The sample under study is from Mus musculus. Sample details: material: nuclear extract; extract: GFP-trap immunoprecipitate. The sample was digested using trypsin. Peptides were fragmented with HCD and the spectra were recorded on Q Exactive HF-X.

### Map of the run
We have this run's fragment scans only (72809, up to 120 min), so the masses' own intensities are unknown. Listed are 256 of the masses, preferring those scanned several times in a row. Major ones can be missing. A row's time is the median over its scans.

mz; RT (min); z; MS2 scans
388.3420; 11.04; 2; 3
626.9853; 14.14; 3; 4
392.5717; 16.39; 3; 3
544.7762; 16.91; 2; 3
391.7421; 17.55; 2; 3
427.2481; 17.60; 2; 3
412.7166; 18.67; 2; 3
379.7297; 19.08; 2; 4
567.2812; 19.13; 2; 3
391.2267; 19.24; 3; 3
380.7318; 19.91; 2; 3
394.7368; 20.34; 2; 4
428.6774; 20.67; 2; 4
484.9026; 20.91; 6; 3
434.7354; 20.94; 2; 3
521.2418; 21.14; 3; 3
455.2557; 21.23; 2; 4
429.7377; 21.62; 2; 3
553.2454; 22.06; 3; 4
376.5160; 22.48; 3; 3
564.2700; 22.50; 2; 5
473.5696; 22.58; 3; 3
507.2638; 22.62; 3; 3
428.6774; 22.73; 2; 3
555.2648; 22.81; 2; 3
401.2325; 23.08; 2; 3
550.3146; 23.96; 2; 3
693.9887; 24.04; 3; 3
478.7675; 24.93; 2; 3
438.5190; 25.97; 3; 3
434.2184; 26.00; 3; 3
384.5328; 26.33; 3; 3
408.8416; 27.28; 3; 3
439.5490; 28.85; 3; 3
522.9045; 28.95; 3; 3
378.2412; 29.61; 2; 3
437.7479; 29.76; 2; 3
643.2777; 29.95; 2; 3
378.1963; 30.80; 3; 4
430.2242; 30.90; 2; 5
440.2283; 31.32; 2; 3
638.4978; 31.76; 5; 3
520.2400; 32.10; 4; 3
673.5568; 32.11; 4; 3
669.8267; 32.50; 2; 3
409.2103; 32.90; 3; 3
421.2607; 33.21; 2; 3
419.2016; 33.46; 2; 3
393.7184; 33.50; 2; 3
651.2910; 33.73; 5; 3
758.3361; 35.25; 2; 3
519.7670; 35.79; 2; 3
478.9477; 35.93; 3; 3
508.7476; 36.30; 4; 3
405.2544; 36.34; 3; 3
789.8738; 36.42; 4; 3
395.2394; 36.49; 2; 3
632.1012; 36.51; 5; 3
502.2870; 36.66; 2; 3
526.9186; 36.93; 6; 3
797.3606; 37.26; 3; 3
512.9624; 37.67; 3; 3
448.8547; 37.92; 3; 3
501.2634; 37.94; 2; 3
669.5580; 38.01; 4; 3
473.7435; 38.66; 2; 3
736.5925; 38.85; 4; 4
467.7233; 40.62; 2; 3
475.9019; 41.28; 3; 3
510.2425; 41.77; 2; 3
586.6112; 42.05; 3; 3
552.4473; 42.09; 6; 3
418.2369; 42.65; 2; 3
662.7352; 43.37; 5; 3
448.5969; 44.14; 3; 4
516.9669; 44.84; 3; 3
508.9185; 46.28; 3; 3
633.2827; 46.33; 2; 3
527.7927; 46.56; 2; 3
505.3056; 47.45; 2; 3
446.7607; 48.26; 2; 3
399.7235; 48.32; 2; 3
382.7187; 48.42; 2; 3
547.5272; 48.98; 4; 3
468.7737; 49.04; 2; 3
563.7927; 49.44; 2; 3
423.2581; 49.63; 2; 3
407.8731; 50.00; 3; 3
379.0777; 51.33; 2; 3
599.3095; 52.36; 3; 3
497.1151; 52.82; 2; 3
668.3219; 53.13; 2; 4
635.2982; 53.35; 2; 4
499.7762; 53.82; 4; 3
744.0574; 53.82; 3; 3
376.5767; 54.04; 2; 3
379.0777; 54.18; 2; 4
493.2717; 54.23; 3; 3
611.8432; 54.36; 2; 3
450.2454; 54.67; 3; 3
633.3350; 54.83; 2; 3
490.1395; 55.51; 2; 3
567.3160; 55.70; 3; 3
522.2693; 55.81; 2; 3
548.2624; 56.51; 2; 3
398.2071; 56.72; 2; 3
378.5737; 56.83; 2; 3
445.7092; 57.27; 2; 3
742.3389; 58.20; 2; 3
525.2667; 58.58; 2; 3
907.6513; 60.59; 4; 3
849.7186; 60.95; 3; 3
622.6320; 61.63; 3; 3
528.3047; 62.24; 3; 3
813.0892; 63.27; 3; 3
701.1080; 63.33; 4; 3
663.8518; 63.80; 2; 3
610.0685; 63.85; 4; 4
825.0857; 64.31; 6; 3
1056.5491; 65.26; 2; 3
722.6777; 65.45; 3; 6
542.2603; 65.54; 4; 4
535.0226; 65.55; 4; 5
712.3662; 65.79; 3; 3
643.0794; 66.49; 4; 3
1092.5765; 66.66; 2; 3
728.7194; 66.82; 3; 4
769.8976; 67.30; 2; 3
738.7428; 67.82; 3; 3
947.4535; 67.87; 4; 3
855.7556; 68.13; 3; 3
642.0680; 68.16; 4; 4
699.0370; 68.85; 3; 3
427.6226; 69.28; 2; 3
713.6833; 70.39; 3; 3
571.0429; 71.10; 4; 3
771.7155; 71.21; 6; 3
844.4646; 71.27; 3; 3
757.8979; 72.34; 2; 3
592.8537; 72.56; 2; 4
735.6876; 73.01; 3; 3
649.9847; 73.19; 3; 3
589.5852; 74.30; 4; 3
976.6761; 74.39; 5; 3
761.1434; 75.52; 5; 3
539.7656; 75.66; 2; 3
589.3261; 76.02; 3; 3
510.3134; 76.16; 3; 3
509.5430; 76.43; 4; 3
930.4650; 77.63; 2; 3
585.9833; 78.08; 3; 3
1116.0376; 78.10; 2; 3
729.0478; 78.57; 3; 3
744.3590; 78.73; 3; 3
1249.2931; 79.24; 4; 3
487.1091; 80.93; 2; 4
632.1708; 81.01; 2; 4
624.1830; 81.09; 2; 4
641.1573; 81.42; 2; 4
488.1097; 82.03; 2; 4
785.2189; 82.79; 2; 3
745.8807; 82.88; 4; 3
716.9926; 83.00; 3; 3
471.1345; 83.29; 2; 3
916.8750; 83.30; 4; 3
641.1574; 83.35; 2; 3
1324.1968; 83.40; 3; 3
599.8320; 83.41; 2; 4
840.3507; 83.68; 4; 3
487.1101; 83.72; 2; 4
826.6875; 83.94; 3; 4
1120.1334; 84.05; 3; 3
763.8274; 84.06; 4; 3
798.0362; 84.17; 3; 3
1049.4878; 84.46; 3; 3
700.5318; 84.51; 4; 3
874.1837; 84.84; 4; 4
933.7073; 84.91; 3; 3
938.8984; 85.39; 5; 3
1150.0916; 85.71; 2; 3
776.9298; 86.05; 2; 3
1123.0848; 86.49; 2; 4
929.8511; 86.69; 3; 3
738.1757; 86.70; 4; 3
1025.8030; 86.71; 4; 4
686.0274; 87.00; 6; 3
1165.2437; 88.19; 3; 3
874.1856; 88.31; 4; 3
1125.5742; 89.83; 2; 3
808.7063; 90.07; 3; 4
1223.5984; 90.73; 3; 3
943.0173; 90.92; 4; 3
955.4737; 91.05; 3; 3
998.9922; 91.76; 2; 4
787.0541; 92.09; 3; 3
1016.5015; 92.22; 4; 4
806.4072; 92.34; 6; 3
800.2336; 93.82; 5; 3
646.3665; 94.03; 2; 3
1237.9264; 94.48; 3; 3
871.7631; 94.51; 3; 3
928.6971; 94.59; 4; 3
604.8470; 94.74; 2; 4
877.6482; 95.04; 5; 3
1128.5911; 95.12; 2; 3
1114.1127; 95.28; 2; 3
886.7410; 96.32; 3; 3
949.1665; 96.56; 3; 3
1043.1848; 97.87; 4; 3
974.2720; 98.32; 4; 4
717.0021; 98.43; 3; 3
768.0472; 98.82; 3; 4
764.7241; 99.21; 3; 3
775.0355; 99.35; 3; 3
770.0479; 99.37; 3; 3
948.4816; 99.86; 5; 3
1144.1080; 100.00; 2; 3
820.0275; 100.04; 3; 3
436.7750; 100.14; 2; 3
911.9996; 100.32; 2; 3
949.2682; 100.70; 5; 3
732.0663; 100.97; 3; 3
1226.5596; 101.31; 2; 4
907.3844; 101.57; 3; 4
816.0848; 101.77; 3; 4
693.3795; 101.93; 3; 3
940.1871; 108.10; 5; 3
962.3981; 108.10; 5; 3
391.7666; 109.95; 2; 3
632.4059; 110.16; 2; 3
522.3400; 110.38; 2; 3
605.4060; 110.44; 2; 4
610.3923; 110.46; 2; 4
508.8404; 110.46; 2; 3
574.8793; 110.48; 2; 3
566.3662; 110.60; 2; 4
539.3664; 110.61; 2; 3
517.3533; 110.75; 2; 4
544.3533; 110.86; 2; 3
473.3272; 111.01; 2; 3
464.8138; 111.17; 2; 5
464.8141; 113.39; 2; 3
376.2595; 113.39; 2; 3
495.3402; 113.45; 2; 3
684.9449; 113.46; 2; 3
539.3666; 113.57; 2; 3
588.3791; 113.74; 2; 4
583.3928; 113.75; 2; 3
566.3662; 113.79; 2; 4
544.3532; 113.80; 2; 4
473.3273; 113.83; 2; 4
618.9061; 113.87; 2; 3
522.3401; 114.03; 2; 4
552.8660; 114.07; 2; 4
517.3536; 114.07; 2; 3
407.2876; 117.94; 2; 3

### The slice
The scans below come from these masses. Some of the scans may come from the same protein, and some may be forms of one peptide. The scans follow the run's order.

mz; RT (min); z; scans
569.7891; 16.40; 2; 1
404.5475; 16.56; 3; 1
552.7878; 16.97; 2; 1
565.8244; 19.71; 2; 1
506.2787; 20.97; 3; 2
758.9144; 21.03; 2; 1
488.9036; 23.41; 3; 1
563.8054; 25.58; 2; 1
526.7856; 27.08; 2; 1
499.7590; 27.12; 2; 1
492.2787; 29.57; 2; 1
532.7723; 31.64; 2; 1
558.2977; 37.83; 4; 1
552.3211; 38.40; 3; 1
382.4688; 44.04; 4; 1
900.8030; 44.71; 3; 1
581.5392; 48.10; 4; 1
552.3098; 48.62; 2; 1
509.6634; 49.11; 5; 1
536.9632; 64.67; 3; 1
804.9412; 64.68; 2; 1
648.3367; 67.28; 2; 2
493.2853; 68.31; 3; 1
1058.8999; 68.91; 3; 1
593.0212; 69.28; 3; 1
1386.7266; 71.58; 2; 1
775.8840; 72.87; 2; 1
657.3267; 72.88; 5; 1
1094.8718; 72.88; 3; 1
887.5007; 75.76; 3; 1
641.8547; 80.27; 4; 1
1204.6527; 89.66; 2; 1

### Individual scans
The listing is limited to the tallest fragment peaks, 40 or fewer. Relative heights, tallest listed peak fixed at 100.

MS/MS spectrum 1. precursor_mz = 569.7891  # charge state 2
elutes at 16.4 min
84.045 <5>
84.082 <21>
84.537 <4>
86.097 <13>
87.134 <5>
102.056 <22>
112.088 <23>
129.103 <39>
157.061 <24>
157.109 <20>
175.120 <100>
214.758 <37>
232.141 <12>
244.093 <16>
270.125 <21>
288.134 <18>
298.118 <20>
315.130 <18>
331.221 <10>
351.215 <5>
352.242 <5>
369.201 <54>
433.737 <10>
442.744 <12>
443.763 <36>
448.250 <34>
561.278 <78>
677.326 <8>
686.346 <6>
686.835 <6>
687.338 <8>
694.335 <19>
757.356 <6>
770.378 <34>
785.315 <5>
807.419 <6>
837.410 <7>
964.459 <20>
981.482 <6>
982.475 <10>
What each peak is: y1+ +R = 175.120 | y2+ +G = 232.141 | y3+ +H = 369.201 | y8++ = 448.250 | b3+ +GGE = 244.093 | b4+ +A = 315.130 | b8+ = 770.378 | b10+ +HG = 964.459 | y1-H2O+ = 157.109 | y6-NH3+ = 694.335 | y7-NH3+ = 807.419 | prec-NH3++ = 561.278 | imm. E-H2O = 84.045 | imm. L/I = 86.097 | imm. E = 102.056 | imm. R-NH3 = 112.088
Putative peptide: GGEALRGEHGR (0.99)
Source protein: LINE-1 type transposase domain-containing protein 1 (L1td1, Q587J6)

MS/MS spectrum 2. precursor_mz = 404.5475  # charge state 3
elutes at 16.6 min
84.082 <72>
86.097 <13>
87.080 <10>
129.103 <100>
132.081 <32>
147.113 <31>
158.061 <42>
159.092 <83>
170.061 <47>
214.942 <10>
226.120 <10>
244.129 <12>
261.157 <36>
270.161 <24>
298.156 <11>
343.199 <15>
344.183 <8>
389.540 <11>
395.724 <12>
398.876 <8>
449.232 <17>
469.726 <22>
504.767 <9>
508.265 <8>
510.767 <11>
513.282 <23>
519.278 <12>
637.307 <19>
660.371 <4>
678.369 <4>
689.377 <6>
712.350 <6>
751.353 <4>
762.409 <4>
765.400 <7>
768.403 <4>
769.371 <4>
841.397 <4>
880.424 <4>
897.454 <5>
What each peak is: y1+ +K = 147.113 | y2+ +N = 261.157 | y6+ = 768.403 | y7+ +E = 897.454 | y7++ = 449.232 | y8++ +K = 513.282 | y1-H2O+ = 129.103 | y2-NH3+ = 244.129 | y7-NH3+ = 880.424 | y8-NH3++ = 504.767 | b2-NH3+ = 298.156 | prec-NH3+++ = 398.876 | VRHD internal = 508.265 | imm. K-NH3 = 84.082 | imm. W = 159.092
Putative peptide: WKEVRHDNK (0.99)
Source protein: DNA topoisomerase 1 (Top1, Q04750)

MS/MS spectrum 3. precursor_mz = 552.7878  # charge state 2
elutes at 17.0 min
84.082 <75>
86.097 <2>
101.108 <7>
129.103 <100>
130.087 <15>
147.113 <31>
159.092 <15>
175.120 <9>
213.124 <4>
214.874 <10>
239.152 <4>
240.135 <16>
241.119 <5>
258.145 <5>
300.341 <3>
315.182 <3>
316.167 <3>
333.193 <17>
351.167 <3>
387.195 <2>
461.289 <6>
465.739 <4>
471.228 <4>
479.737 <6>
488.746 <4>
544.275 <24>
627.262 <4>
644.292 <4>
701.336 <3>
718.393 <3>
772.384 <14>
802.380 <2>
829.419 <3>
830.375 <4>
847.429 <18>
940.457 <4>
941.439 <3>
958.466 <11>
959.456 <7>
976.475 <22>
What each peak is: y1+ +K = 147.113 | y2+ +W = 333.193 | y3+ +K = 461.289 | y5+ +EQ = 718.393 | y6+ +E = 847.429 | y7+ +E = 976.475 | y7++ = 488.746 | b2+ +KE = 258.145 | b5+ +EEQ = 644.292 | b6+ +K = 772.384 | b7+ +W = 958.466 | b7++ = 479.737 | y1-H2O+ = 129.103 | y1-NH3+ = 130.087 | y2-H2O+ = 315.182 | y2-NH3+ = 316.167 | y6-H2O+ = 829.419 | y7-NH3+ = 959.456 | b2-H2O+ = 240.135 | b2-NH3+ = 241.119 | b5-NH3+ = 627.262 | b7-H2O+ = 940.457 | b7-NH3+ = 941.439 | b7-NH3++ = 471.228 | a1+ = 101.108 | prec-NH3++ = 544.275 | imm. K-NH3 = 84.082 | imm. W = 159.092
Putative peptide: KEEEQKWK (0.99)
Source protein: DNA topoisomerase 1 (Top1, Q04750)

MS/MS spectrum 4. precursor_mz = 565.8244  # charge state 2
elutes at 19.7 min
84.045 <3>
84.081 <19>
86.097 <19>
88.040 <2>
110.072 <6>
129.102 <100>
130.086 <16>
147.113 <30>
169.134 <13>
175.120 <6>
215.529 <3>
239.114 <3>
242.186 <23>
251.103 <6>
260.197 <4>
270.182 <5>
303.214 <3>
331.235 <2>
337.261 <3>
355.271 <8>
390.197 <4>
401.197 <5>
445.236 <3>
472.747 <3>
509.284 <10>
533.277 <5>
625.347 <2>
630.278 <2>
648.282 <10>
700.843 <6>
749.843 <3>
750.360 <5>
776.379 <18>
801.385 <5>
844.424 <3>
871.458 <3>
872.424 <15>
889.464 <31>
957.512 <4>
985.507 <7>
What each peak is: y1+ +K = 147.113 | y3+ +NE = 390.197 | y5+ +EE = 648.282 | y6+ +K = 776.379 | y7+ +I = 889.464 | y7++ = 445.236 | y8++ +K = 509.284 | b2+ +LK = 242.186 | b3+ +I = 355.271 | y1-H2O+ = 129.102 | y1-NH3+ = 130.086 | y5-H2O+ = 630.278 | y7-H2O+ = 871.458 | b3-H2O+ = 337.261 | imm. E-H2O = 84.045 | imm. K-NH3 = 84.081 | imm. L/I = 86.097
Putative peptide: LKIKEENEK (0.99)
Source protein: DNA topoisomerase 1 (Top1, Q04750)

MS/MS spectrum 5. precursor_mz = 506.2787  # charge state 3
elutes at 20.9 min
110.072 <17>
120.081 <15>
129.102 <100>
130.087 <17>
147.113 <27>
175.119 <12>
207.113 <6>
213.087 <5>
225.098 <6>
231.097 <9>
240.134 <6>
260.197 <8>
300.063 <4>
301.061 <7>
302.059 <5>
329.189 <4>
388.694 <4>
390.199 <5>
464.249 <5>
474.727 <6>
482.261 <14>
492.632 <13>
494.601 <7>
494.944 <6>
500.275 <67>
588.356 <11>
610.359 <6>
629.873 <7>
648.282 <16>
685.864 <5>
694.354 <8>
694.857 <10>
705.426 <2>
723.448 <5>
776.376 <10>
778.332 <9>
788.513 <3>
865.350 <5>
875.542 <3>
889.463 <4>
Relative to scan 4, this peptide measures about 386.18 Da heavier. Shared peaks include scan 4's y1+, y3+, y5+, y6+ and y7+.
What each peak is: y1+ +K = 147.113 | y3+ +NE = 390.199 | y5+ +EE = 648.282 | y6+ +K = 776.376 | y6++ = 388.694 | y7+ +I = 889.463 | y10++ +KLK = 629.873 | b4+ = 500.275 | b11++ = 685.864 | y1-H2O+ = 129.102 | y1-NH3+ = 130.087 | b4-H2O+ = 482.261 | b5-H2O+ = 610.359 | b6-H2O+ = 723.448 | a2+ = 231.097
Putative peptide: EEKLKIKEENEK (0.99)
Source protein: DNA topoisomerase 1 (Top1, Q04750)

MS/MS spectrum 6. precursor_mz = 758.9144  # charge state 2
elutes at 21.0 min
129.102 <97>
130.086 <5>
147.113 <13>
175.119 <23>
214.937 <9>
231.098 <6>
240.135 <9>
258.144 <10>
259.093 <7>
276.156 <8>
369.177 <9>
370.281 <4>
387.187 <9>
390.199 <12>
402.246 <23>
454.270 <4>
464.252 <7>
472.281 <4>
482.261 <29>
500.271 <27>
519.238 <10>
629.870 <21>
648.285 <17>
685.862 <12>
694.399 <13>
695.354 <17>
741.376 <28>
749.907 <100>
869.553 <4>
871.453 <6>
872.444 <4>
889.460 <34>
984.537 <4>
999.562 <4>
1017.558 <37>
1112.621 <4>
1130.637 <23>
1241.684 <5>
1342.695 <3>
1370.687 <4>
The same neutral mass as scan 5, at another charge and at about the same time. Recurring here: that scan's b4+, b11++, y1+, y3+, y5+, y7+ and y10++.
What each peak is: y1+ +K = 147.113 | y2+ +E = 276.156 | y3+ +N = 390.199 | y4+ +E = 519.238 | y5+ +E = 648.285 | y7+ +IK = 889.460 | y8+ +K = 1017.558 | y9+ +L = 1130.637 | y10++ +K = 629.870 | y11++ +E = 694.399 | b2+ +EE = 259.093 | b3+ +K = 387.187 | b4+ +L = 500.271 | b7+ +KIK = 869.553 | b10+ +EEN = 1241.684 | b11++ +E = 685.862 | y1-H2O+ = 129.102 | y1-NH3+ = 130.086 | y2-H2O+ = 258.144 | y7-H2O+ = 871.453 | y7-NH3+ = 872.444 | y8-H2O+ = 999.562 | y9-H2O+ = 1112.621 | b3-H2O+ = 369.177 | b4-H2O+ = 482.261 | a2+ = 231.098 | a4+ = 472.281 | prec-H2O++ = 749.907 | KLK internal = 370.281
Putative peptide: EEKLKIKEENEK (0.99)
Source protein: DNA topoisomerase 1 (Top1, Q04750)

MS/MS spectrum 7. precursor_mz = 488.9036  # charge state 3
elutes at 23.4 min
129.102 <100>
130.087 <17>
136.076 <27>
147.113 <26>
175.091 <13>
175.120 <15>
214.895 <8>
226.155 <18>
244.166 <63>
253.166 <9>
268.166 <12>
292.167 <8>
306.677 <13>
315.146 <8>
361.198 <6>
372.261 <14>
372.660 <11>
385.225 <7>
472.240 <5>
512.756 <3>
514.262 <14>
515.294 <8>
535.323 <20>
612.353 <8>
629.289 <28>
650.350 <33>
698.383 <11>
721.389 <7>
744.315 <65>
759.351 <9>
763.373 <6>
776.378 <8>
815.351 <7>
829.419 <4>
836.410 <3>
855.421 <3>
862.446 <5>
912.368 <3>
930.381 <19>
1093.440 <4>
What each peak is: y1+ +K = 147.113 | y2+ +P = 244.166 | y3+ +K = 372.261 | y4+ +Y = 535.323 | y4++ = 268.166 | y5+ +D = 650.350 | y6+ +A = 721.389 | y6++ = 361.198 | y7+ +D = 836.410 | b4+ = 514.262 | b5+ +D = 629.289 | b5++ = 315.146 | b6+ +D = 744.315 | b6++ = 372.660 | b7+ +A = 815.351 | b8+ +D = 930.381 | b9+ +Y = 1093.440 | y1-H2O+ = 129.102 | y1-NH3+ = 130.087 | y2-H2O+ = 226.155 | b2-NH3+ = 253.166 | b8-H2O+ = 912.368 | YK internal = 292.167 | imm. Y = 136.076
Putative peptide: LRDEDDADYKPK (0.99)
Source protein: DNA topoisomerase 1 (Top1, Q04750)

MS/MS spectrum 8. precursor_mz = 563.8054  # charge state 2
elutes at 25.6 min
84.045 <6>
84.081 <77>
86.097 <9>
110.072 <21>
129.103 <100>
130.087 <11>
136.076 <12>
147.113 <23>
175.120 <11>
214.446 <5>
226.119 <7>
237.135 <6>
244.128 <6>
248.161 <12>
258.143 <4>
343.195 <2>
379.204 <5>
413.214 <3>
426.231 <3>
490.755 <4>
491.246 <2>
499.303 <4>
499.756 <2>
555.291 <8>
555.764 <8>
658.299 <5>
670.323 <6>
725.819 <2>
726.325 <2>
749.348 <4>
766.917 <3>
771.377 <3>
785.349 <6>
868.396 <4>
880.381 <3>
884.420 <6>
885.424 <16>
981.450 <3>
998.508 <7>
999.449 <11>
What each peak is: y1+ +K = 147.113 | y3+ +HE = 413.214 | y5+ +MN = 658.299 | y6+ +I = 771.377 | y7+ +N = 885.424 | y8+ +I = 998.508 | y8++ = 499.756 | b7++ = 426.231 | b8++ +E = 490.755 | y1-H2O+ = 129.103 | y1-NH3+ = 130.087 | y2-H2O+ = 258.143 | y7-NH3+ = 868.396 | y8-NH3++ = 491.246 | prec-NH3++ = 555.291 | imm. E-H2O = 84.045 | imm. K-NH3 = 84.081 | imm. L/I = 86.097 | imm. H = 110.072
Putative peptide: KINIMNHEK (0.99)
Source protein: Ribosomal biogenesis factor (Rbis, Q0VG62)
Probable co-eluting peptide: KDVDGAYMTK, charge 2, m/z 564.27; its peaks: b2+ = 244.128 | y2+ = 248.161 | b3+ = 343.195 | y3+ = 379.204 | y6+ = 670.323 | b7+ = 749.348 | y7+ = 785.349 | b8+ = 880.381 | y8+ = 884.420 | y9+ = 999.449

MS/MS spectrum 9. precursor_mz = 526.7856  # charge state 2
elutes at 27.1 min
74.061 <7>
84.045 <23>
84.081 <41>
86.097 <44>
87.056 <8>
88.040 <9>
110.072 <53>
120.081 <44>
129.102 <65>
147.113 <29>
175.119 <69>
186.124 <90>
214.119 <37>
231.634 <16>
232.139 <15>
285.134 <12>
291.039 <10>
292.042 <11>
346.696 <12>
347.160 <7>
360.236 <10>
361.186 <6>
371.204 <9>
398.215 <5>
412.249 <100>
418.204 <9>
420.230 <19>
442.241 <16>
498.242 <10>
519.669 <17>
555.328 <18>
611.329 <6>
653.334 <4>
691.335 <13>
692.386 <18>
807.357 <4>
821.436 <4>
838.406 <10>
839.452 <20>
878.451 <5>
What each peak is: y1+ +K = 147.113 | y3+ +SH = 371.204 | y4+ +A = 442.241 | y5+ +I = 555.328 | y6+ +H = 692.386 | y6++ = 346.696 | y7+ +F = 839.452 | y7++ = 420.230 | b2+ +NV = 214.119 | b3+ +F = 361.186 | b4+ +H = 498.242 | b5+ +I = 611.329 | y1-H2O+ = 129.102 | y7-H2O+ = 821.436 | a1+ = 87.056 | a2+ = 186.124 | FH internal = 285.134 | imm. K-NH3 = 84.081 | imm. L/I = 86.097 | imm. H = 110.072 | imm. F = 120.081
Putative peptide: NVFHIASHK (0.99)
Source protein: Ribosomal biogenesis factor (Rbis, Q0VG62)

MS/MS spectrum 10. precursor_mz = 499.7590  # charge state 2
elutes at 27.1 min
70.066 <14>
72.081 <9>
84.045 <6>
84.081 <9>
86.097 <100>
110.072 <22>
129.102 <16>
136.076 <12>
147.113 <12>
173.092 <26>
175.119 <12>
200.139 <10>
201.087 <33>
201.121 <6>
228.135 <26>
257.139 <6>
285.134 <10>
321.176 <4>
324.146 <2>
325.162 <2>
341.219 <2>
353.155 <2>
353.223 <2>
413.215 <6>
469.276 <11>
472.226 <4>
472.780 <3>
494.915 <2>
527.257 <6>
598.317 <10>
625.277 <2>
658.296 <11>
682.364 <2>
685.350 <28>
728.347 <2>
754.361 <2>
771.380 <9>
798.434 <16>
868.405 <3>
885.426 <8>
Relative to scan 8, the neutral mass is about 128.09 Da lighter. The peaks in common include scan 8's y1+, y3+, y5+, y6+ and y7+.
What each peak is: y1+ +K = 147.113 | y3+ +HE = 413.215 | y4+ +N = 527.257 | y5+ +M = 658.296 | y6+ +I = 771.380 | y7+ +N = 885.426 | b2+ +IN = 228.135 | b3+ +I = 341.219 | y1-H2O+ = 129.102 | y6-NH3+ = 754.361 | y7-NH3+ = 868.405 | a2+ = 200.139 | imm. E-H2O = 84.045 | imm. K-NH3 = 84.081 | imm. L/I = 86.097 | imm. H = 110.072
Putative peptide: INIMNHEK (0.99)
Source protein: Ribosomal biogenesis factor (Rbis, Q0VG62)

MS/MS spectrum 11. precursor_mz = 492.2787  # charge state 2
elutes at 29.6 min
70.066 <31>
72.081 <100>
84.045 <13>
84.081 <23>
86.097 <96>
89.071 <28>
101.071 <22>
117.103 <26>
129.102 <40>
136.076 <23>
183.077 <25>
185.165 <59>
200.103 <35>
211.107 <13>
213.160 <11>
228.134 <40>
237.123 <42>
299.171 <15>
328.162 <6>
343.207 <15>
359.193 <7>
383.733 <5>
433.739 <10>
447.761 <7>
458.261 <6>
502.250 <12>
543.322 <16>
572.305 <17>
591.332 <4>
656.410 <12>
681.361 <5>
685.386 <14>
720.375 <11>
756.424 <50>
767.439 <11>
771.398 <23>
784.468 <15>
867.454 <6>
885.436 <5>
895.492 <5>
What each peak is: y3+ +SSR[+10.0083] = 359.193 | y4+ +V = 458.261 | y5+ +N = 572.305 | y6+ +I = 685.386 | y7+ +A = 756.424 | b2+ +VQ = 228.134 | b3+ +A = 299.171 | y8-NH3+ = 867.454 | y8-H2O++ = 433.739 | b2-NH3+ = 211.107 | QA internal = 200.103 | imm. V = 72.081 | imm. Q-NH3 = 84.045 | imm. L/I = 86.097 | imm. Q = 101.071
Putative peptide: VQAINVSSR[+10.0083] (0.99)
Source protein: EF-hand domain-containing protein D2 (Efhd2, Q9D8Y0)

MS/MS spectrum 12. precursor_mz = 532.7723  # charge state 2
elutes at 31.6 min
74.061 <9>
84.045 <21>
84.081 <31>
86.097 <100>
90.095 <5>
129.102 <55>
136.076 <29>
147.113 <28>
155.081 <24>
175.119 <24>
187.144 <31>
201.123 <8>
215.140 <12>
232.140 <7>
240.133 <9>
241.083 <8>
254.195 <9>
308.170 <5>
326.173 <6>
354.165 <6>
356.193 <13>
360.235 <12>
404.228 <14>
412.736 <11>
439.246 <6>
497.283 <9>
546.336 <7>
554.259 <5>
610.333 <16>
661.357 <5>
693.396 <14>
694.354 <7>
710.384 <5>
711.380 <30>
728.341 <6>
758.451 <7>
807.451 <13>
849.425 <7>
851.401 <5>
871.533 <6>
What each peak is: y1+ +K = 147.113 | y5+ = 610.333 | y6+ +T = 711.380 | y6++ = 356.193 | y7++ +I = 412.736 | b2+ +[-17.0265]-QE = 241.083 | b3+ +I = 354.165 | y1-H2O+ = 129.102 | y6-NH3+ = 694.354 | a1+ = 84.045 | a3+ = 326.173 | IT-CO internal = 187.144 | IT internal = 215.140 | imm. T = 74.061 | imm. K-NH3 = 84.081 | imm. L/I = 86.097 | imm. Y = 136.076
Putative peptide: [-17.0265]-QEITYRGSK (0.99)
Source protein: LINE-1 type transposase domain-containing protein 1 (L1td1, Q587J6)

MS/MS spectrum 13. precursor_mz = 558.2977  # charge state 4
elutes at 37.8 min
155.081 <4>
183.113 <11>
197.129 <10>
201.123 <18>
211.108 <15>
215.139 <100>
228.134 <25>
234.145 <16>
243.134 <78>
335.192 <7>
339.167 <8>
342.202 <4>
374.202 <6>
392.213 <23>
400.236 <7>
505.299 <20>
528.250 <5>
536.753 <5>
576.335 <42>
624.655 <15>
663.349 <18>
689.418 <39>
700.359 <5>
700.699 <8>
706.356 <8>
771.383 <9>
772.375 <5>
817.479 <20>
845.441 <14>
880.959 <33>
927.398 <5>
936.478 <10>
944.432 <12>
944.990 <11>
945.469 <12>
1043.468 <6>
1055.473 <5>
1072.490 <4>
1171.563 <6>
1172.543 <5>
What each peak is: y2+ +SK = 234.145 | y3+ +T = 335.192 | y4+ +G = 392.213 | y5+ +L = 505.299 | y6+ +A = 576.335 | y7+ +I = 689.418 | y8+ +Q = 817.479 | y15++ = 845.441 | y16++ +A = 880.959 | y17++ +Q = 944.990 | y18+++ +V = 663.349 | b2+ +LE = 243.134 | b3+ +V = 342.202 | b10+ = 1171.563 | b13++ +NKQ = 771.383 | y4-H2O+ = 374.202 | y8-H2O++ = 400.236 | y17-NH3++ = 936.478 | a2+ = 215.139 | VQ internal = 228.134
Putative peptide: LEVQATDREENKQIALGTSK (0.99)
Source protein: DNA topoisomerase 1 (Top1, Q04750)

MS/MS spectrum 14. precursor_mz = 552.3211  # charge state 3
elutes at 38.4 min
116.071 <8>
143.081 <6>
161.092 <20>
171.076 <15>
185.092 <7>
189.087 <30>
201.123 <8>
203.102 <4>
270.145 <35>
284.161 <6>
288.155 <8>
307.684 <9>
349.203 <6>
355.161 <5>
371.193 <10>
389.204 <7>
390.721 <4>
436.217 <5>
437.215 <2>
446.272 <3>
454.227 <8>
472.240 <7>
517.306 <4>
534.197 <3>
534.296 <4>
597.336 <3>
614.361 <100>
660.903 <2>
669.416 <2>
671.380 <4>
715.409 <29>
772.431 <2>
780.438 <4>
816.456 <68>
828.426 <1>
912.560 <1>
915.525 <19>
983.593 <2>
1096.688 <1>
What each peak is: y8+ = 912.560 | y9+ +A = 983.593 | y10+ +L = 1096.688 | y12++ +QI = 669.416 | b2+ +ST = 189.087 | y12-NH3++ = 660.903 | b2-H2O+ = 171.076 | a2+ = 161.092
Putative peptide: STEQILATLKGHTKK (0.90)
Source protein: Pre-mRNA-processing factor 19 (Prpf19, Q99KP6)

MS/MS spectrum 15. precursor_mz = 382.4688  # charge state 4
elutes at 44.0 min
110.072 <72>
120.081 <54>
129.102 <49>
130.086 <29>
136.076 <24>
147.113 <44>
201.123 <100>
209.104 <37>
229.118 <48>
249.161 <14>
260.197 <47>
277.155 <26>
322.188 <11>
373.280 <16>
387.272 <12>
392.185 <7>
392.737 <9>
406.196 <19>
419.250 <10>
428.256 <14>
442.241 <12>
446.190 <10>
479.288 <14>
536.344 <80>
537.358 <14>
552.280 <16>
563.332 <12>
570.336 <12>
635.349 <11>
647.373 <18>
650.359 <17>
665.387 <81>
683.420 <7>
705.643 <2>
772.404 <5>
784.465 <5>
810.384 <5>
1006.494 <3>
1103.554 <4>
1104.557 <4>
What each peak is: y1+ +K = 147.113 | y4+ +GHT = 442.241 | y5+ +K = 570.336 | y6+ +L = 683.420 | y7+ +T = 784.465 | y7++ = 392.737 | y8++ +A = 428.256 | b4+ = 446.190 | y1-H2O+ = 129.102 | y1-NH3+ = 130.086 | y5-NH3++ = 277.155 | y8-H2O++ = 419.250 | imm. H = 110.072
Putative peptide: STEQILATLKGHTK (0.99)
Source protein: Pre-mRNA-processing factor 19 (Prpf19, Q99KP6)

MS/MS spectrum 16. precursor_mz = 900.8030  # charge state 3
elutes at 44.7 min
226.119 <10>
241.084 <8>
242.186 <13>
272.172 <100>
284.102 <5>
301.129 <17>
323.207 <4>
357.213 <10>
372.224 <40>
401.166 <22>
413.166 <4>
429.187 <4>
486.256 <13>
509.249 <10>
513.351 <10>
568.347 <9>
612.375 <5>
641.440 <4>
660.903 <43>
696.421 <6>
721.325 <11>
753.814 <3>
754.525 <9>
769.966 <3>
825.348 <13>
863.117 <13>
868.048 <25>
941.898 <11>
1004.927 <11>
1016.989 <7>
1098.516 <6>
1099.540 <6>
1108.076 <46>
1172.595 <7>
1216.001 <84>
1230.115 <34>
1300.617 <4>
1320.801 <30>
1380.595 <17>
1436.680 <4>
What each peak is: y4+ = 513.351 | y5+ +K = 641.440 | y6+ +I = 754.525 | y10++ = 612.375 | y11+ +P = 1320.801 | y11++ = 660.903 | y12++ +A = 696.421 | y19++ = 1108.076 | y20++ +E = 1172.595 | y21++ +D = 1230.115 | b2+ +IK = 242.186 | b3+ +D = 357.213 | b4+ +E = 486.256 | b12+ = 1380.595 | PPK internal = 323.207
Putative peptide: IKDEPEDDGYFAPPKEDIKPLKR (0.90)
Source protein: DNA topoisomerase 1 (Top1, Q04750)

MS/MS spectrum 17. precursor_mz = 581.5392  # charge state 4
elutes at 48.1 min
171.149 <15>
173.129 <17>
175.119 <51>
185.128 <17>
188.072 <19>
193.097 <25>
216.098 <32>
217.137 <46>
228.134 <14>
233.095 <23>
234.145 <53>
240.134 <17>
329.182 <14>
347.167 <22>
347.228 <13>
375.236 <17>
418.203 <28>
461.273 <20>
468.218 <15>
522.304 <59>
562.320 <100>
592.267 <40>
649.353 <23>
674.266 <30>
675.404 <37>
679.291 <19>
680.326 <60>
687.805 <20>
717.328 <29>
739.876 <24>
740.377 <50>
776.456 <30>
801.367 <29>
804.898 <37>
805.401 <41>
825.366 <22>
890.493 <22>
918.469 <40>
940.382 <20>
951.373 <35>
What each peak is: y2+ +SK = 234.145 | y3+ +L = 347.228 | y4+ +N = 461.273 | y5+ +T = 562.320 | y6+ +I = 675.404 | y7+ +T = 776.456 | y8+ +N = 890.493 | y14++ = 804.898 | b11++ = 717.328 | NTI internal = 329.182 | y14++ 13C = 805.401
Putative peptide: DWRKEMTNDEKNTITNLSK (0.90)
Source protein: DNA topoisomerase 1 (Top1, Q04750)

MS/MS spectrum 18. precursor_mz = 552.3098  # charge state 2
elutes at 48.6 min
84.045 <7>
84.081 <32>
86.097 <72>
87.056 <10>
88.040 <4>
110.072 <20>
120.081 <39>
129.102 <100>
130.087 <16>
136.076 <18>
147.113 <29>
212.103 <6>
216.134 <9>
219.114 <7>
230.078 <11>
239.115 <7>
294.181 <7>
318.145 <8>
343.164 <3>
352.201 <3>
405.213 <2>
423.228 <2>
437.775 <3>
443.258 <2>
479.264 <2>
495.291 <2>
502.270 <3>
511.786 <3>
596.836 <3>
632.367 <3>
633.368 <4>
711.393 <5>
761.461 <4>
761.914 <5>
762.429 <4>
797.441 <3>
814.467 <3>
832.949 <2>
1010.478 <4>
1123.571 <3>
What each peak is: y1+ +K = 147.113 | y5+ = 633.368 | y6+ +K = 761.461 | y7++ +I = 437.775 | y8++ +D = 495.291 | b2+ +ND = 230.078 | b3+ +I = 343.164 | b8++ = 479.264 | y1-H2O+ = 129.102 | y1-NH3+ = 130.087 | a1+ = 87.056 | IKEM internal = 502.270 | imm. E-H2O = 84.045 | imm. K-NH3 = 84.081 | imm. L/I = 86.097 | imm. D = 88.040
Putative peptide: NDIKEMLLK (0.99)
Source protein: LINE-1 type transposase domain-containing protein 1 (L1td1, Q587J6)

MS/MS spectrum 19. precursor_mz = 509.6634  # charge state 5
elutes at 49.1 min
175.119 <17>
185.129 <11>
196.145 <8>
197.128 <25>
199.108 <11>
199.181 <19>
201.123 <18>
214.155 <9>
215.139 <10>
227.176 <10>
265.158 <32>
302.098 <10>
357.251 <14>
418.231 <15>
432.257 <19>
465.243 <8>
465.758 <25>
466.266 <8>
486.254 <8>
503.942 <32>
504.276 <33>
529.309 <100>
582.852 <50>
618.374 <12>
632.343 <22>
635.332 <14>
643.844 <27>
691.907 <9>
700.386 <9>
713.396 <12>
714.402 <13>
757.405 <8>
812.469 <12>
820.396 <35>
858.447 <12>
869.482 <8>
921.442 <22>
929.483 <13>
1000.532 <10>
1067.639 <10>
Against scan 16, this peptide measures about 156.11 Da lighter. The peaks in common include scan 16's b4+. Shifted by that mass, divided by the ion's charge: that scan's y4+ to 357.251 (y3+ here), y11++ to 582.852 (y10++ here), y12++ to 618.374 (y11++ here).
What each peak is: y3+ +PLK = 357.251 | y9+ = 1067.639 | y10++ +P = 582.852 | y11++ +A = 618.374 | y12++ +F = 691.907 | b4+ = 486.254
Putative peptide: IKDEPEDDGYFAPPKEDIKPLK (0.90)
Source protein: DNA topoisomerase 1 (Top1, Q04750)
Probable co-eluting peptide: GDEILAATMRPPEK, charge 3, m/z 509.93; its peaks: b3+ = 302.098 | y6+ = 757.405 | y7+ = 858.447 | y8+ = 929.483 | y9+ = 1000.532

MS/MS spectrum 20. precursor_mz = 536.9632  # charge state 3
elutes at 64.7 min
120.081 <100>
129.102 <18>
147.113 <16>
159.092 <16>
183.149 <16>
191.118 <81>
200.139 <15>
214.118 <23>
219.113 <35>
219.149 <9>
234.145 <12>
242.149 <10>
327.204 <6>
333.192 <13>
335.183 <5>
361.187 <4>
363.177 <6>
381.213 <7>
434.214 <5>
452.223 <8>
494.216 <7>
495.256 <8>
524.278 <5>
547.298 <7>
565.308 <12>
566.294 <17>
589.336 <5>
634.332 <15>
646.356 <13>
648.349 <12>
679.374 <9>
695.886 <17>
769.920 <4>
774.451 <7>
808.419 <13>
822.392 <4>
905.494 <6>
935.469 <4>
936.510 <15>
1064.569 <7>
What each peak is: y1+ +K = 147.113 | y2+ +S = 234.145 | y3+ +F = 381.213 | y4+ +N = 495.256 | y5+ +A = 566.294 | y6+ +L = 679.374 | y7+ +E = 808.419 | y8+ +K = 936.510 | y9+ +Q = 1064.569 | y10++ +I = 589.336 | y11++ +N = 646.356 | y12++ +V = 695.886 | b2+ +AF = 219.113 | y1-H2O+ = 129.102 | y9-NH3++ = 524.278 | a2+ = 191.118 | VN internal = 214.118 | IQ internal = 242.149 | VNI internal = 327.204 | FVN internal = 361.187 | imm. F = 120.081
Putative peptide: AFVNIQKELANFSK (0.99)
Source protein: Ribosomal biogenesis factor (Rbis, Q0VG62)
Probable co-eluting peptide: GHGLSITPLPAGHMIGGTIWK, charge 4, m/z 536.54; its peaks: y2+ = 333.192 | b5+ = 452.223 | b6+ = 565.308 | y7+ = 774.451 | y8+ = 905.494

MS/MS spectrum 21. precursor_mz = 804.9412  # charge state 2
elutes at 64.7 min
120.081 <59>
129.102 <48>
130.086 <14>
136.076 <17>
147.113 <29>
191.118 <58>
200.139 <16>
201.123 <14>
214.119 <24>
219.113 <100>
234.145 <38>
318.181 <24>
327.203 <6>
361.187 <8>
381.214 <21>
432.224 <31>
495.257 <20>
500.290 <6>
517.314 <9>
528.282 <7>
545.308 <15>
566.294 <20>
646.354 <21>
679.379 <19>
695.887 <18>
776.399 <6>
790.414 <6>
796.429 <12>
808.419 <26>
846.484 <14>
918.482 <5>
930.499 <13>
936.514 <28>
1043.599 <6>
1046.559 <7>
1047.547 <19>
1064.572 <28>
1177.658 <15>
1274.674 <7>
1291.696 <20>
Same neutral mass as scan 20, in a different charge state and at about the same time. Shared peaks include scan 20's y4+, y5+, y6+, y7+, y8+, y9+, y11++ and y12++.
What each peak is: y1+ +K = 147.113 | y2+ +S = 234.145 | y3+ +F = 381.214 | y4+ +N = 495.257 | y5+ +A = 566.294 | y6+ +L = 679.379 | y7+ +E = 808.419 | y8+ +K = 936.514 | y9+ +Q = 1064.572 | y10+ +I = 1177.658 | y11+ +N = 1291.696 | y11++ = 646.354 | y12++ +V = 695.887 | b2+ +AF = 219.113 | b3+ +V = 318.181 | b4+ +N = 432.224 | b5+ +I = 545.308 | b8+ +QKE = 930.499 | y1-H2O+ = 129.102 | y1-NH3+ = 130.086 | y7-H2O+ = 790.414 | y9-H2O+ = 1046.559 | y9-NH3+ = 1047.547 | y11-NH3+ = 1274.674 | b5-NH3+ = 528.282 | a2+ = 191.118 | a5+ = 517.314 | prec-NH3++ = 796.429 | VN internal = 214.119 | VNI internal = 327.203 | FVN internal = 361.187 | imm. F = 120.081
Putative peptide: AFVNIQKELANFSK (0.99)
Source protein: Ribosomal biogenesis factor (Rbis, Q0VG62)

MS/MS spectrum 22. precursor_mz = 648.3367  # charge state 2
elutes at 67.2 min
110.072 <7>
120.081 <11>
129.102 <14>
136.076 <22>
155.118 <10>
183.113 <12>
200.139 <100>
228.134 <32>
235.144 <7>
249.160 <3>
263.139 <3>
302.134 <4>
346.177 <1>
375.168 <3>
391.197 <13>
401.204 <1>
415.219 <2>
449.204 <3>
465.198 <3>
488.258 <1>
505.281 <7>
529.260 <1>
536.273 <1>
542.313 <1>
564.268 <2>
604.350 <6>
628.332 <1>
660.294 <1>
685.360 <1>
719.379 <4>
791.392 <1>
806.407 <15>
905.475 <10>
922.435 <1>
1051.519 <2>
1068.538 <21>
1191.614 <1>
What each peak is: y4+ = 505.281 | y5+ +V = 604.350 | y6+ +D = 719.379 | y7+ +S = 806.407 | y8+ +V = 905.475 | y9+ +Y = 1068.538 | b2+ +NI = 228.134 | b3+ +Y = 391.197 | b7+ = 791.392 | y1-H2O+ = 129.102 | y3-NH3+ = 375.168 | y4-NH3+ = 488.258 | y9-NH3+ = 1051.519 | a2+ = 200.139 | YV-CO internal = 235.144 | YV internal = 263.139 | VSD internal = 302.134 | VSDV internal = 401.204 | SDVL internal = 415.219 | YVSD internal = 465.198 | imm. Y = 136.076
Putative peptide: NIYVSDVLNMK (0.99)
Source protein: LINE-1 type transposase domain-containing protein 1 (L1td1, Q587J6)

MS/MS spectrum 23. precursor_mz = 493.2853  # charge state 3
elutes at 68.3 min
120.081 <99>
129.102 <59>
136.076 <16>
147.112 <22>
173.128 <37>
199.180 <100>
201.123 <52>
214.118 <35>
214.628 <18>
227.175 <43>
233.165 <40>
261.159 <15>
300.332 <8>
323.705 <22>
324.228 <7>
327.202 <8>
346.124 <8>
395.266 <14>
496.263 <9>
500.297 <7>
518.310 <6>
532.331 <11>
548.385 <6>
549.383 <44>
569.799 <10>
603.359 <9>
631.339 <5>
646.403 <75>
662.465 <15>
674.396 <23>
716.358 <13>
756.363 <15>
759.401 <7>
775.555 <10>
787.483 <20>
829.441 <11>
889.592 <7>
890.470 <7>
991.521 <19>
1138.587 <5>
What each peak is: y1+ +K = 147.112 | y5+ = 646.403 | y5++ = 323.705 | y7+ +ED = 890.470 | y8+ +T = 991.521 | y8++ = 496.263 | y9+ +F = 1138.587 | y9++ = 569.799 | b2+ +II = 227.175 | y1-H2O+ = 129.102 | a2+ = 199.180 | LF-CO internal = 233.165 | LF internal = 261.159 | TED internal = 346.124 | PRVF internal = 500.297 | imm. F = 120.081
Putative peptide: IILFTEDPRVFK (0.99)
Source protein: Intermembrane lipid transfer protein VPS13A (Vps13a, Q5H8C4)

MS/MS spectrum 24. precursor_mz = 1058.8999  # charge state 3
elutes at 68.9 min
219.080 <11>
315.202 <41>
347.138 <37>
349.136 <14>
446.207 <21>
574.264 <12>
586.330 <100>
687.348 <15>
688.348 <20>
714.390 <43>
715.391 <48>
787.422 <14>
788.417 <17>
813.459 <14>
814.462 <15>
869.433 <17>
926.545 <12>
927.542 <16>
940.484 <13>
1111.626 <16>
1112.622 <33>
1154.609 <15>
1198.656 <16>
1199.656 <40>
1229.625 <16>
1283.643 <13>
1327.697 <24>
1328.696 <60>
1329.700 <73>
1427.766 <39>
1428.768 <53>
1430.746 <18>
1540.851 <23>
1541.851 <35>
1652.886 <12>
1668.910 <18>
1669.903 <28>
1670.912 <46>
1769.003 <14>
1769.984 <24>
What each peak is: y3+ +PAK = 315.202 | y8+ = 869.433 | y9+ +A = 940.484 | y11+ +LT = 1154.609 | y12+ +E = 1283.643 | y15+ +QLK = 1652.886 | b25++ = 1430.746 | y24-NH3++ = 1327.697
Putative peptide: VFRTYNASITLQQQLKELTAPDENVPAK (0.60); else anything else (0.40)
Source protein: DNA topoisomerase 1 (Top1, Q04750), if the peptide is right

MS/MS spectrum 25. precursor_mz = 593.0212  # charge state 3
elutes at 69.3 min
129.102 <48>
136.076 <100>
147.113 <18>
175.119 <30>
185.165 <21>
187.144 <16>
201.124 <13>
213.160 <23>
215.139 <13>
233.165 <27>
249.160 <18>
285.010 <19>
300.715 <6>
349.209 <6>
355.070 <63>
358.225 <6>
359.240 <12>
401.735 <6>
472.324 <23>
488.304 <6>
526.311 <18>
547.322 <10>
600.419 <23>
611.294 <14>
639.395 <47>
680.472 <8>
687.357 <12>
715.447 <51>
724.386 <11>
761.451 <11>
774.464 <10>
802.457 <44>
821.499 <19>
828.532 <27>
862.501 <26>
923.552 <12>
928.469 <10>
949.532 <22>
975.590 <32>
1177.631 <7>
What each peak is: y1+ +R = 175.119 | y3+ +AL = 359.240 | y4+ +L = 472.324 | y5+ +K = 600.419 | y5++ = 300.715 | y6+ +D = 715.447 | y6++ = 358.225 | y7+ +I = 828.532 | y8++ +F = 488.304 | b5+ = 526.311 | b6+ +L = 639.395 | b7+ +Y = 802.457 | b7++ = 401.735 | b8+ +F = 949.532 | b10+ +ID = 1177.631 | a7+ = 774.464 | imm. Y = 136.076
Putative peptide: QRAVALYFIDKLALR (0.99)
Source protein: DNA topoisomerase 1 (Top1, Q04750)

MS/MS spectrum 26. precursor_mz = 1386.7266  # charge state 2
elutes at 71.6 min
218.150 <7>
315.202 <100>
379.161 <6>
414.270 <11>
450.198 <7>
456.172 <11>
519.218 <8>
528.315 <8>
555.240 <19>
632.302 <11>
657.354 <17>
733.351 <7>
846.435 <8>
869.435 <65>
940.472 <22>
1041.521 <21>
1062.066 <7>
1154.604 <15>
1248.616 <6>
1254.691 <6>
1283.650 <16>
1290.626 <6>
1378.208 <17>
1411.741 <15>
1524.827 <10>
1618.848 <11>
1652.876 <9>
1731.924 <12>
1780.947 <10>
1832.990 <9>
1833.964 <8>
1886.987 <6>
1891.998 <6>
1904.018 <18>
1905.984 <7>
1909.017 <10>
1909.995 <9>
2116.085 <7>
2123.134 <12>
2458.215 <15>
What each peak is: y2+ +AK = 218.150 | y3+ +P = 315.202 | y4+ +V = 414.270 | y5+ +N = 528.315 | y6+ +E = 657.354 | y8+ +PD = 869.435 | y9+ +A = 940.472 | y10+ +T = 1041.521 | y11+ +L = 1154.604 | y12+ +E = 1283.650 | y13+ +K = 1411.741 | y14+ +L = 1524.827 | y15+ +Q = 1652.876 | y16+ +Q = 1780.947 | y17+ +Q = 1909.017 | y19+ +TL = 2123.134 | y19++ = 1062.066 | b3+ +TYN = 379.161 | b4+ +A = 450.198 | b11+ = 1248.616 | b14+ +LKE = 1618.848 | b15+ +L = 1731.924 | b16+ +T = 1832.990 | b17+ +A = 1904.018 | b19+ +PD = 2116.085 | b22+ +ENV = 2458.215 | y17-NH3+ = 1891.998 | b5-H2O+ = 519.218 | b6-H2O+ = 632.302 | b7-H2O+ = 733.351 | b8-H2O+ = 846.435 | b17-NH3+ = 1886.987 | prec-NH3++ = 1378.208 | PDEN internal = 456.172 | PDENV internal = 555.240
Putative peptide: TYNASITLQQQLKELTAPDENVPAK (0.99)
Source protein: DNA topoisomerase 1 (Top1, Q04750)

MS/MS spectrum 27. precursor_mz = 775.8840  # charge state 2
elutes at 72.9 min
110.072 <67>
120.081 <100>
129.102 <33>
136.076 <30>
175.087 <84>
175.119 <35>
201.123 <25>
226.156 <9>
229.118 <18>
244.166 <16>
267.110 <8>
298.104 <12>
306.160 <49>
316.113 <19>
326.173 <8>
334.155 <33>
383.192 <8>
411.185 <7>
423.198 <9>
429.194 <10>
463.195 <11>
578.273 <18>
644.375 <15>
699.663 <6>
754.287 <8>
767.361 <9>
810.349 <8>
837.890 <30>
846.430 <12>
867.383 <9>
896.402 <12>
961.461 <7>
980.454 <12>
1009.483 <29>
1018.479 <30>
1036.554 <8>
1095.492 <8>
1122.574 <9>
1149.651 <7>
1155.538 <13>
What each peak is: y6+ = 767.361 | y7+ +E = 896.402 | y8+ +L = 1009.483 | y9+ +I = 1122.574 | b3+ +EAD = 316.113 | b4+ +L = 429.194 | y1-H2O+ = 129.102 | b3-H2O+ = 298.104 | b4-H2O+ = 411.185 | imm. F = 120.081
Putative peptide: EADLILETEENFK (0.90)
Source protein: LINE-1 type transposase domain-containing protein 1 (L1td1, Q587J6)

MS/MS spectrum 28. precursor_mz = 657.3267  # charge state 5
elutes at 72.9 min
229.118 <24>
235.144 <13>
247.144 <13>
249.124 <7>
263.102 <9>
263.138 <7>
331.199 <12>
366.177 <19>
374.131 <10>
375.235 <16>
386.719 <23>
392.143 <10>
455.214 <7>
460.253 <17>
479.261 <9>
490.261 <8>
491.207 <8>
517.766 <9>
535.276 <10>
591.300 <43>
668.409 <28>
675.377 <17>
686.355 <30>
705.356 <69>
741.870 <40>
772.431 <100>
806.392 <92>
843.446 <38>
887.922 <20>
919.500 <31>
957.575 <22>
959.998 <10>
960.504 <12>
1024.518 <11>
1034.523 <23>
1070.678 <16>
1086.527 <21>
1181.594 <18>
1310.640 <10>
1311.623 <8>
What each peak is: y3+ +SIR = 375.235 | y4+ +D = 490.261 | y6+ +GK = 675.377 | y7+ +P = 772.431 | y7++ = 386.719 | y8+ +F = 919.500 | y8++ = 460.253 | y9+ +D = 1034.523 | y9++ = 517.766 | y10+ +F = 1181.594 | y10++ = 591.300 | y11+ +E = 1310.640 | y12++ +V = 705.356 | b2+ +VE = 229.118 | b3+ +H = 366.177 | b4+ +I = 479.261 | b7+ +NLH = 843.446 | b9++ +PE = 535.276 | b13++ = 741.870 | b14++ +E = 806.392 | b15++ +Y = 887.922 | YV-CO internal = 235.144 | FD internal = 263.102 | YV internal = 263.138 | EFD-H2O internal = 374.131 | EFD internal = 392.143 | PELD internal = 455.214
Putative peptide: VEHINLHPELDGQEYVVEFDFPGKDSIR (0.99)
Source protein: DNA topoisomerase 1 (Top1, Q04750)

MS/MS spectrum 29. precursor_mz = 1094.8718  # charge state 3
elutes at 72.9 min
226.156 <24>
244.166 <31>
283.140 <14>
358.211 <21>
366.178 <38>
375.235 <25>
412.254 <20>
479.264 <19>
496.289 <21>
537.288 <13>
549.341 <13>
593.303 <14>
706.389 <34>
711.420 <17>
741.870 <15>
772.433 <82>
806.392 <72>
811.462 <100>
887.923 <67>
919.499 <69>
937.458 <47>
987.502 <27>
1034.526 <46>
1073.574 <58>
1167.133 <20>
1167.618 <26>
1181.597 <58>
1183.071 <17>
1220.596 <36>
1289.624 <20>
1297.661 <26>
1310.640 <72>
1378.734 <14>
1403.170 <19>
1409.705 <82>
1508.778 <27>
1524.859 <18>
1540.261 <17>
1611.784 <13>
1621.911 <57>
Same neutral mass as scan 28, in a different charge state and at about the same time. The peaks in common include scan 28's b14++, b15++, y3+, y7+, y8+, y9+, y10+ and y11+.
What each peak is: y3+ +SIR = 375.235 | y7+ = 772.433 | y8+ +F = 919.499 | y9+ +D = 1034.526 | y10+ +F = 1181.597 | y11+ +E = 1310.640 | y12+ +V = 1409.705 | y13+ +V = 1508.778 | y21++ = 1220.596 | b3+ +VEH = 366.178 | b4+ +I = 479.264 | b5+ +N = 593.303 | b6+ +L = 706.389 | b11+ = 1297.661 | b13++ +GQ = 741.870 | b14+ +E = 1611.784 | b14++ = 806.392 | b15++ +Y = 887.923 | b16++ +V = 937.458 | y3-NH3+ = 358.211
Putative peptide: VEHINLHPELDGQEYVVEFDFPGKDSIR (0.99)
Source protein: DNA topoisomerase 1 (Top1, Q04750)

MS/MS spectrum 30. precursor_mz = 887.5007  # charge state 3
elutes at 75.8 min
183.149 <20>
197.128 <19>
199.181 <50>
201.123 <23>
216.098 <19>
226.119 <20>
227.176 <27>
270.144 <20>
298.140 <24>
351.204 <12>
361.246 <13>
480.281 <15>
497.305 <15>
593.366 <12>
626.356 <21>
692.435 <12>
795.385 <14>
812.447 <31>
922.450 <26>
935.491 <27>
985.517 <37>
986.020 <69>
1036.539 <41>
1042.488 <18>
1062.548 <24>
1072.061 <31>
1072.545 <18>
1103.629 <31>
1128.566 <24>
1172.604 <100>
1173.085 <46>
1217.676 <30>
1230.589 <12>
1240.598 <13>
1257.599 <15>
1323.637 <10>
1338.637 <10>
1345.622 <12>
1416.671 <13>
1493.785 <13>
What each peak is: y3+ +TLK = 361.246 | y10+ = 1103.629 | y23++ = 1217.676 | b2+ +IL = 227.176 | a2+ = 199.181
Putative peptide: ILTGGADKNVVVFDKSTEQILATLK (0.60); else anything else (0.40)
Source protein: Pre-mRNA-processing factor 19 (Prpf19, Q99KP6), if the peptide is right

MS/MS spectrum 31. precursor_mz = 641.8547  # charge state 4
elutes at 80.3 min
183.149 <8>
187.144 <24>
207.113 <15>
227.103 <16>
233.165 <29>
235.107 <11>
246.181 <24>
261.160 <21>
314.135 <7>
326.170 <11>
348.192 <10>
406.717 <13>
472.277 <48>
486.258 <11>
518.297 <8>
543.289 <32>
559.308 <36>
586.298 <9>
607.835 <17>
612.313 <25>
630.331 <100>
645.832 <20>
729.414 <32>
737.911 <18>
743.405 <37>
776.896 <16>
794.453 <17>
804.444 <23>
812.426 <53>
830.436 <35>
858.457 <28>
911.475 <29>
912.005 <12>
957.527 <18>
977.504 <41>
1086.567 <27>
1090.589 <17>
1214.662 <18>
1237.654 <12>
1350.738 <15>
What each peak is: y2+ +VK = 246.181 | y4+ +PE = 472.277 | y5+ +S = 559.308 | y7+ +VA = 729.414 | y8+ +E = 858.457 | y9+ +V = 957.527 | y10+ +E = 1086.567 | y11+ +K = 1214.662 | y11++ = 607.835 | y13++ +FI = 737.911 | y14++ +L = 794.453 | b5+ = 543.289 | b7+ +SL = 743.405 | b8+ +S = 830.436 | b9+ +F = 977.504 | b10+ +L = 1090.589 | b11+ +F = 1237.654 | b12+ +I = 1350.738 | b14++ +KE = 804.444 | b6-H2O+ = 612.313 | b8-H2O+ = 812.426 | b8-H2O++ = 406.717 | SF-CO internal = 207.113 | PE internal = 227.103 | FL-CO internal = 233.165 | SF internal = 235.107 | FL internal = 261.160 | SPE internal = 314.135 | PEV internal = 326.170 | LSF internal = 348.192 | KEVE internal = 486.258 | FIKE internal = 518.297
Putative peptide: RIASDSLSFLFIKEVEVASPEVK (0.99)
Source protein: LINE-1 type transposase domain-containing protein 1 (L1td1, Q587J6)

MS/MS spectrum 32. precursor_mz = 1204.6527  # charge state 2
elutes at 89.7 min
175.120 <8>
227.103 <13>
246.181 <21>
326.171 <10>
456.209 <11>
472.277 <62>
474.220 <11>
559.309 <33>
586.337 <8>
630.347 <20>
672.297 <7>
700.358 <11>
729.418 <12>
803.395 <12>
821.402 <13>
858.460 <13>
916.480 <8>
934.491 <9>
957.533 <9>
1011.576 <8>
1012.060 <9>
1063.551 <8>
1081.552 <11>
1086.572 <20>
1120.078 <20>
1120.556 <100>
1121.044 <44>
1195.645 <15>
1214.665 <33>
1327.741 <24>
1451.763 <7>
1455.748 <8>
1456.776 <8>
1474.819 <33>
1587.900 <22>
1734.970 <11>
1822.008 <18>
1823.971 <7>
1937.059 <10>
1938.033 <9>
Against scan 31, the neutral mass is about 156.10 Da lighter. Recurring here: scan 31's y2+, y4+, y5+, y7+, y8+, y9+, y10+ and y11+. Shifted by that mass: that scan's b9+ to 821.402 (b8+ here), b10+ to 934.491 (b9+ here), b11+ to 1081.552 (b10+ here).
What each peak is: y2+ +VK = 246.181 | y4+ +PE = 472.277 | y5+ +S = 559.309 | y6+ +A = 630.347 | y7+ +V = 729.418 | y8+ +E = 858.460 | y9+ +V = 957.533 | y10+ +E = 1086.572 | y11+ +K = 1214.665 | y12+ +I = 1327.741 | y13+ +F = 1474.819 | y14+ +L = 1587.900 | y15+ +F = 1734.970 | y16+ +S = 1822.008 | b5+ = 474.220 | b8+ +LSF = 821.402 | b9+ +L = 934.491 | b10+ +F = 1081.552 | b5-H2O+ = 456.209 | b8-H2O+ = 803.395 | b9-H2O+ = 916.480 | b10-H2O+ = 1063.551 | prec-H2O++ = 1195.645 | PE internal = 227.103 | PEV internal = 326.171
Putative peptide: IASDSLSFLFIKEVEVASPEVK (0.99)
Source protein: LINE-1 type transposase domain-containing protein 1 (L1td1, Q587J6)

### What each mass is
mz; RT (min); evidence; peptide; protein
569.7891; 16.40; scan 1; GGEALRGEHGR; L1td1
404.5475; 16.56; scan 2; WKEVRHDNK; Top1
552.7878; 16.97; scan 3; KEEEQKWK; Top1
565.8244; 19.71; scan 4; LKIKEENEK; Top1
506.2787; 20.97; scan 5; EEKLKIKEENEK; Top1
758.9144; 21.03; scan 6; EEKLKIKEENEK; Top1
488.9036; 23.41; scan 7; LRDEDDADYKPK; Top1
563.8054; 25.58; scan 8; KINIMNHEK; Rbis
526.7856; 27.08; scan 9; NVFHIASHK; Rbis
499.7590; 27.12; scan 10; INIMNHEK; Rbis
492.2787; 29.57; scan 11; VQAINVSSR[+10.0083]; Efhd2
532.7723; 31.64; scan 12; [-17.0265]-QEITYRGSK; L1td1
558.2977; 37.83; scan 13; LEVQATDREENKQIALGTSK; Top1
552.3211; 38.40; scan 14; STEQILATLKGHTKK; Prpf19
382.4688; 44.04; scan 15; STEQILATLKGHTK; Prpf19
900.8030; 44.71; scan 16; IKDEPEDDGYFAPPKEDIKPLKR; Top1
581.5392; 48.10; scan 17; DWRKEMTNDEKNTITNLSK; Top1
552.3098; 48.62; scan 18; NDIKEMLLK; L1td1
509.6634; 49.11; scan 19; IKDEPEDDGYFAPPKEDIKPLK; Top1
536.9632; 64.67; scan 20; AFVNIQKELANFSK; Rbis
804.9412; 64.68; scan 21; AFVNIQKELANFSK; Rbis
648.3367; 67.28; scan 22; NIYVSDVLNMK; L1td1
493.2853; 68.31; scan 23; IILFTEDPRVFK; Vps13a
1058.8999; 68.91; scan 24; VFRTYNASITLQQQLKELTAPDENVPAK (uncertain); Top1, if the peptide is right
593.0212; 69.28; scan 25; QRAVALYFIDKLALR; Top1
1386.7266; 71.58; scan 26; TYNASITLQQQLKELTAPDENVPAK; Top1
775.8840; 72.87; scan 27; EADLILETEENFK; L1td1
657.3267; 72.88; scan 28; VEHINLHPELDGQEYVVEFDFPGKDSIR; Top1
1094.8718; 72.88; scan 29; VEHINLHPELDGQEYVVEFDFPGKDSIR; Top1
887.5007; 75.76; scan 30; ILTGGADKNVVVFDKSTEQILATLK (uncertain); Prpf19, if the peptide is right
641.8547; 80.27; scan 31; RIASDSLSFLFIKEVEVASPEVK; L1td1
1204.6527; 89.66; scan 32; IASDSLSFLFIKEVEVASPEVK; L1td1

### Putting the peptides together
- Scans 1, 12, 18, 22, 27, 31 and 32: 7 peptides of LINE-1 type transposase domain-containing protein 1 (L1td1, Q587J6). These scans cover residues 66-74, 147-157, 305-327, 524-536, 555-565 and 699-707 of its 782 residues.
- Scans 2, 3, 4, 5, 6, 7, 13, 16, 17, 19, 25, 26, 28 and 29: 12 peptides of DNA topoisomerase 1 (Top1, Q04750). These scans cover residues 118-152, 199-206, 283-301, 324-335, 403-411, 476-490, 511-538, 593-617 and 703-722 of its 767 residues. Scan 24 may belong here too.
- Scans 8, 9, 10, 20 and 21: 4 peptides of Ribosomal biogenesis factor (Rbis, Q0VG62). These scans cover residues 13-21, 38-46 and 53-66 of its 97 residues.
- Scans 14 and 15: 2 peptides of Pre-mRNA-processing factor 19 (Prpf19, Q99KP6). These scans cover residues 252-266 of its 504 residues. Scan 30 may belong here too.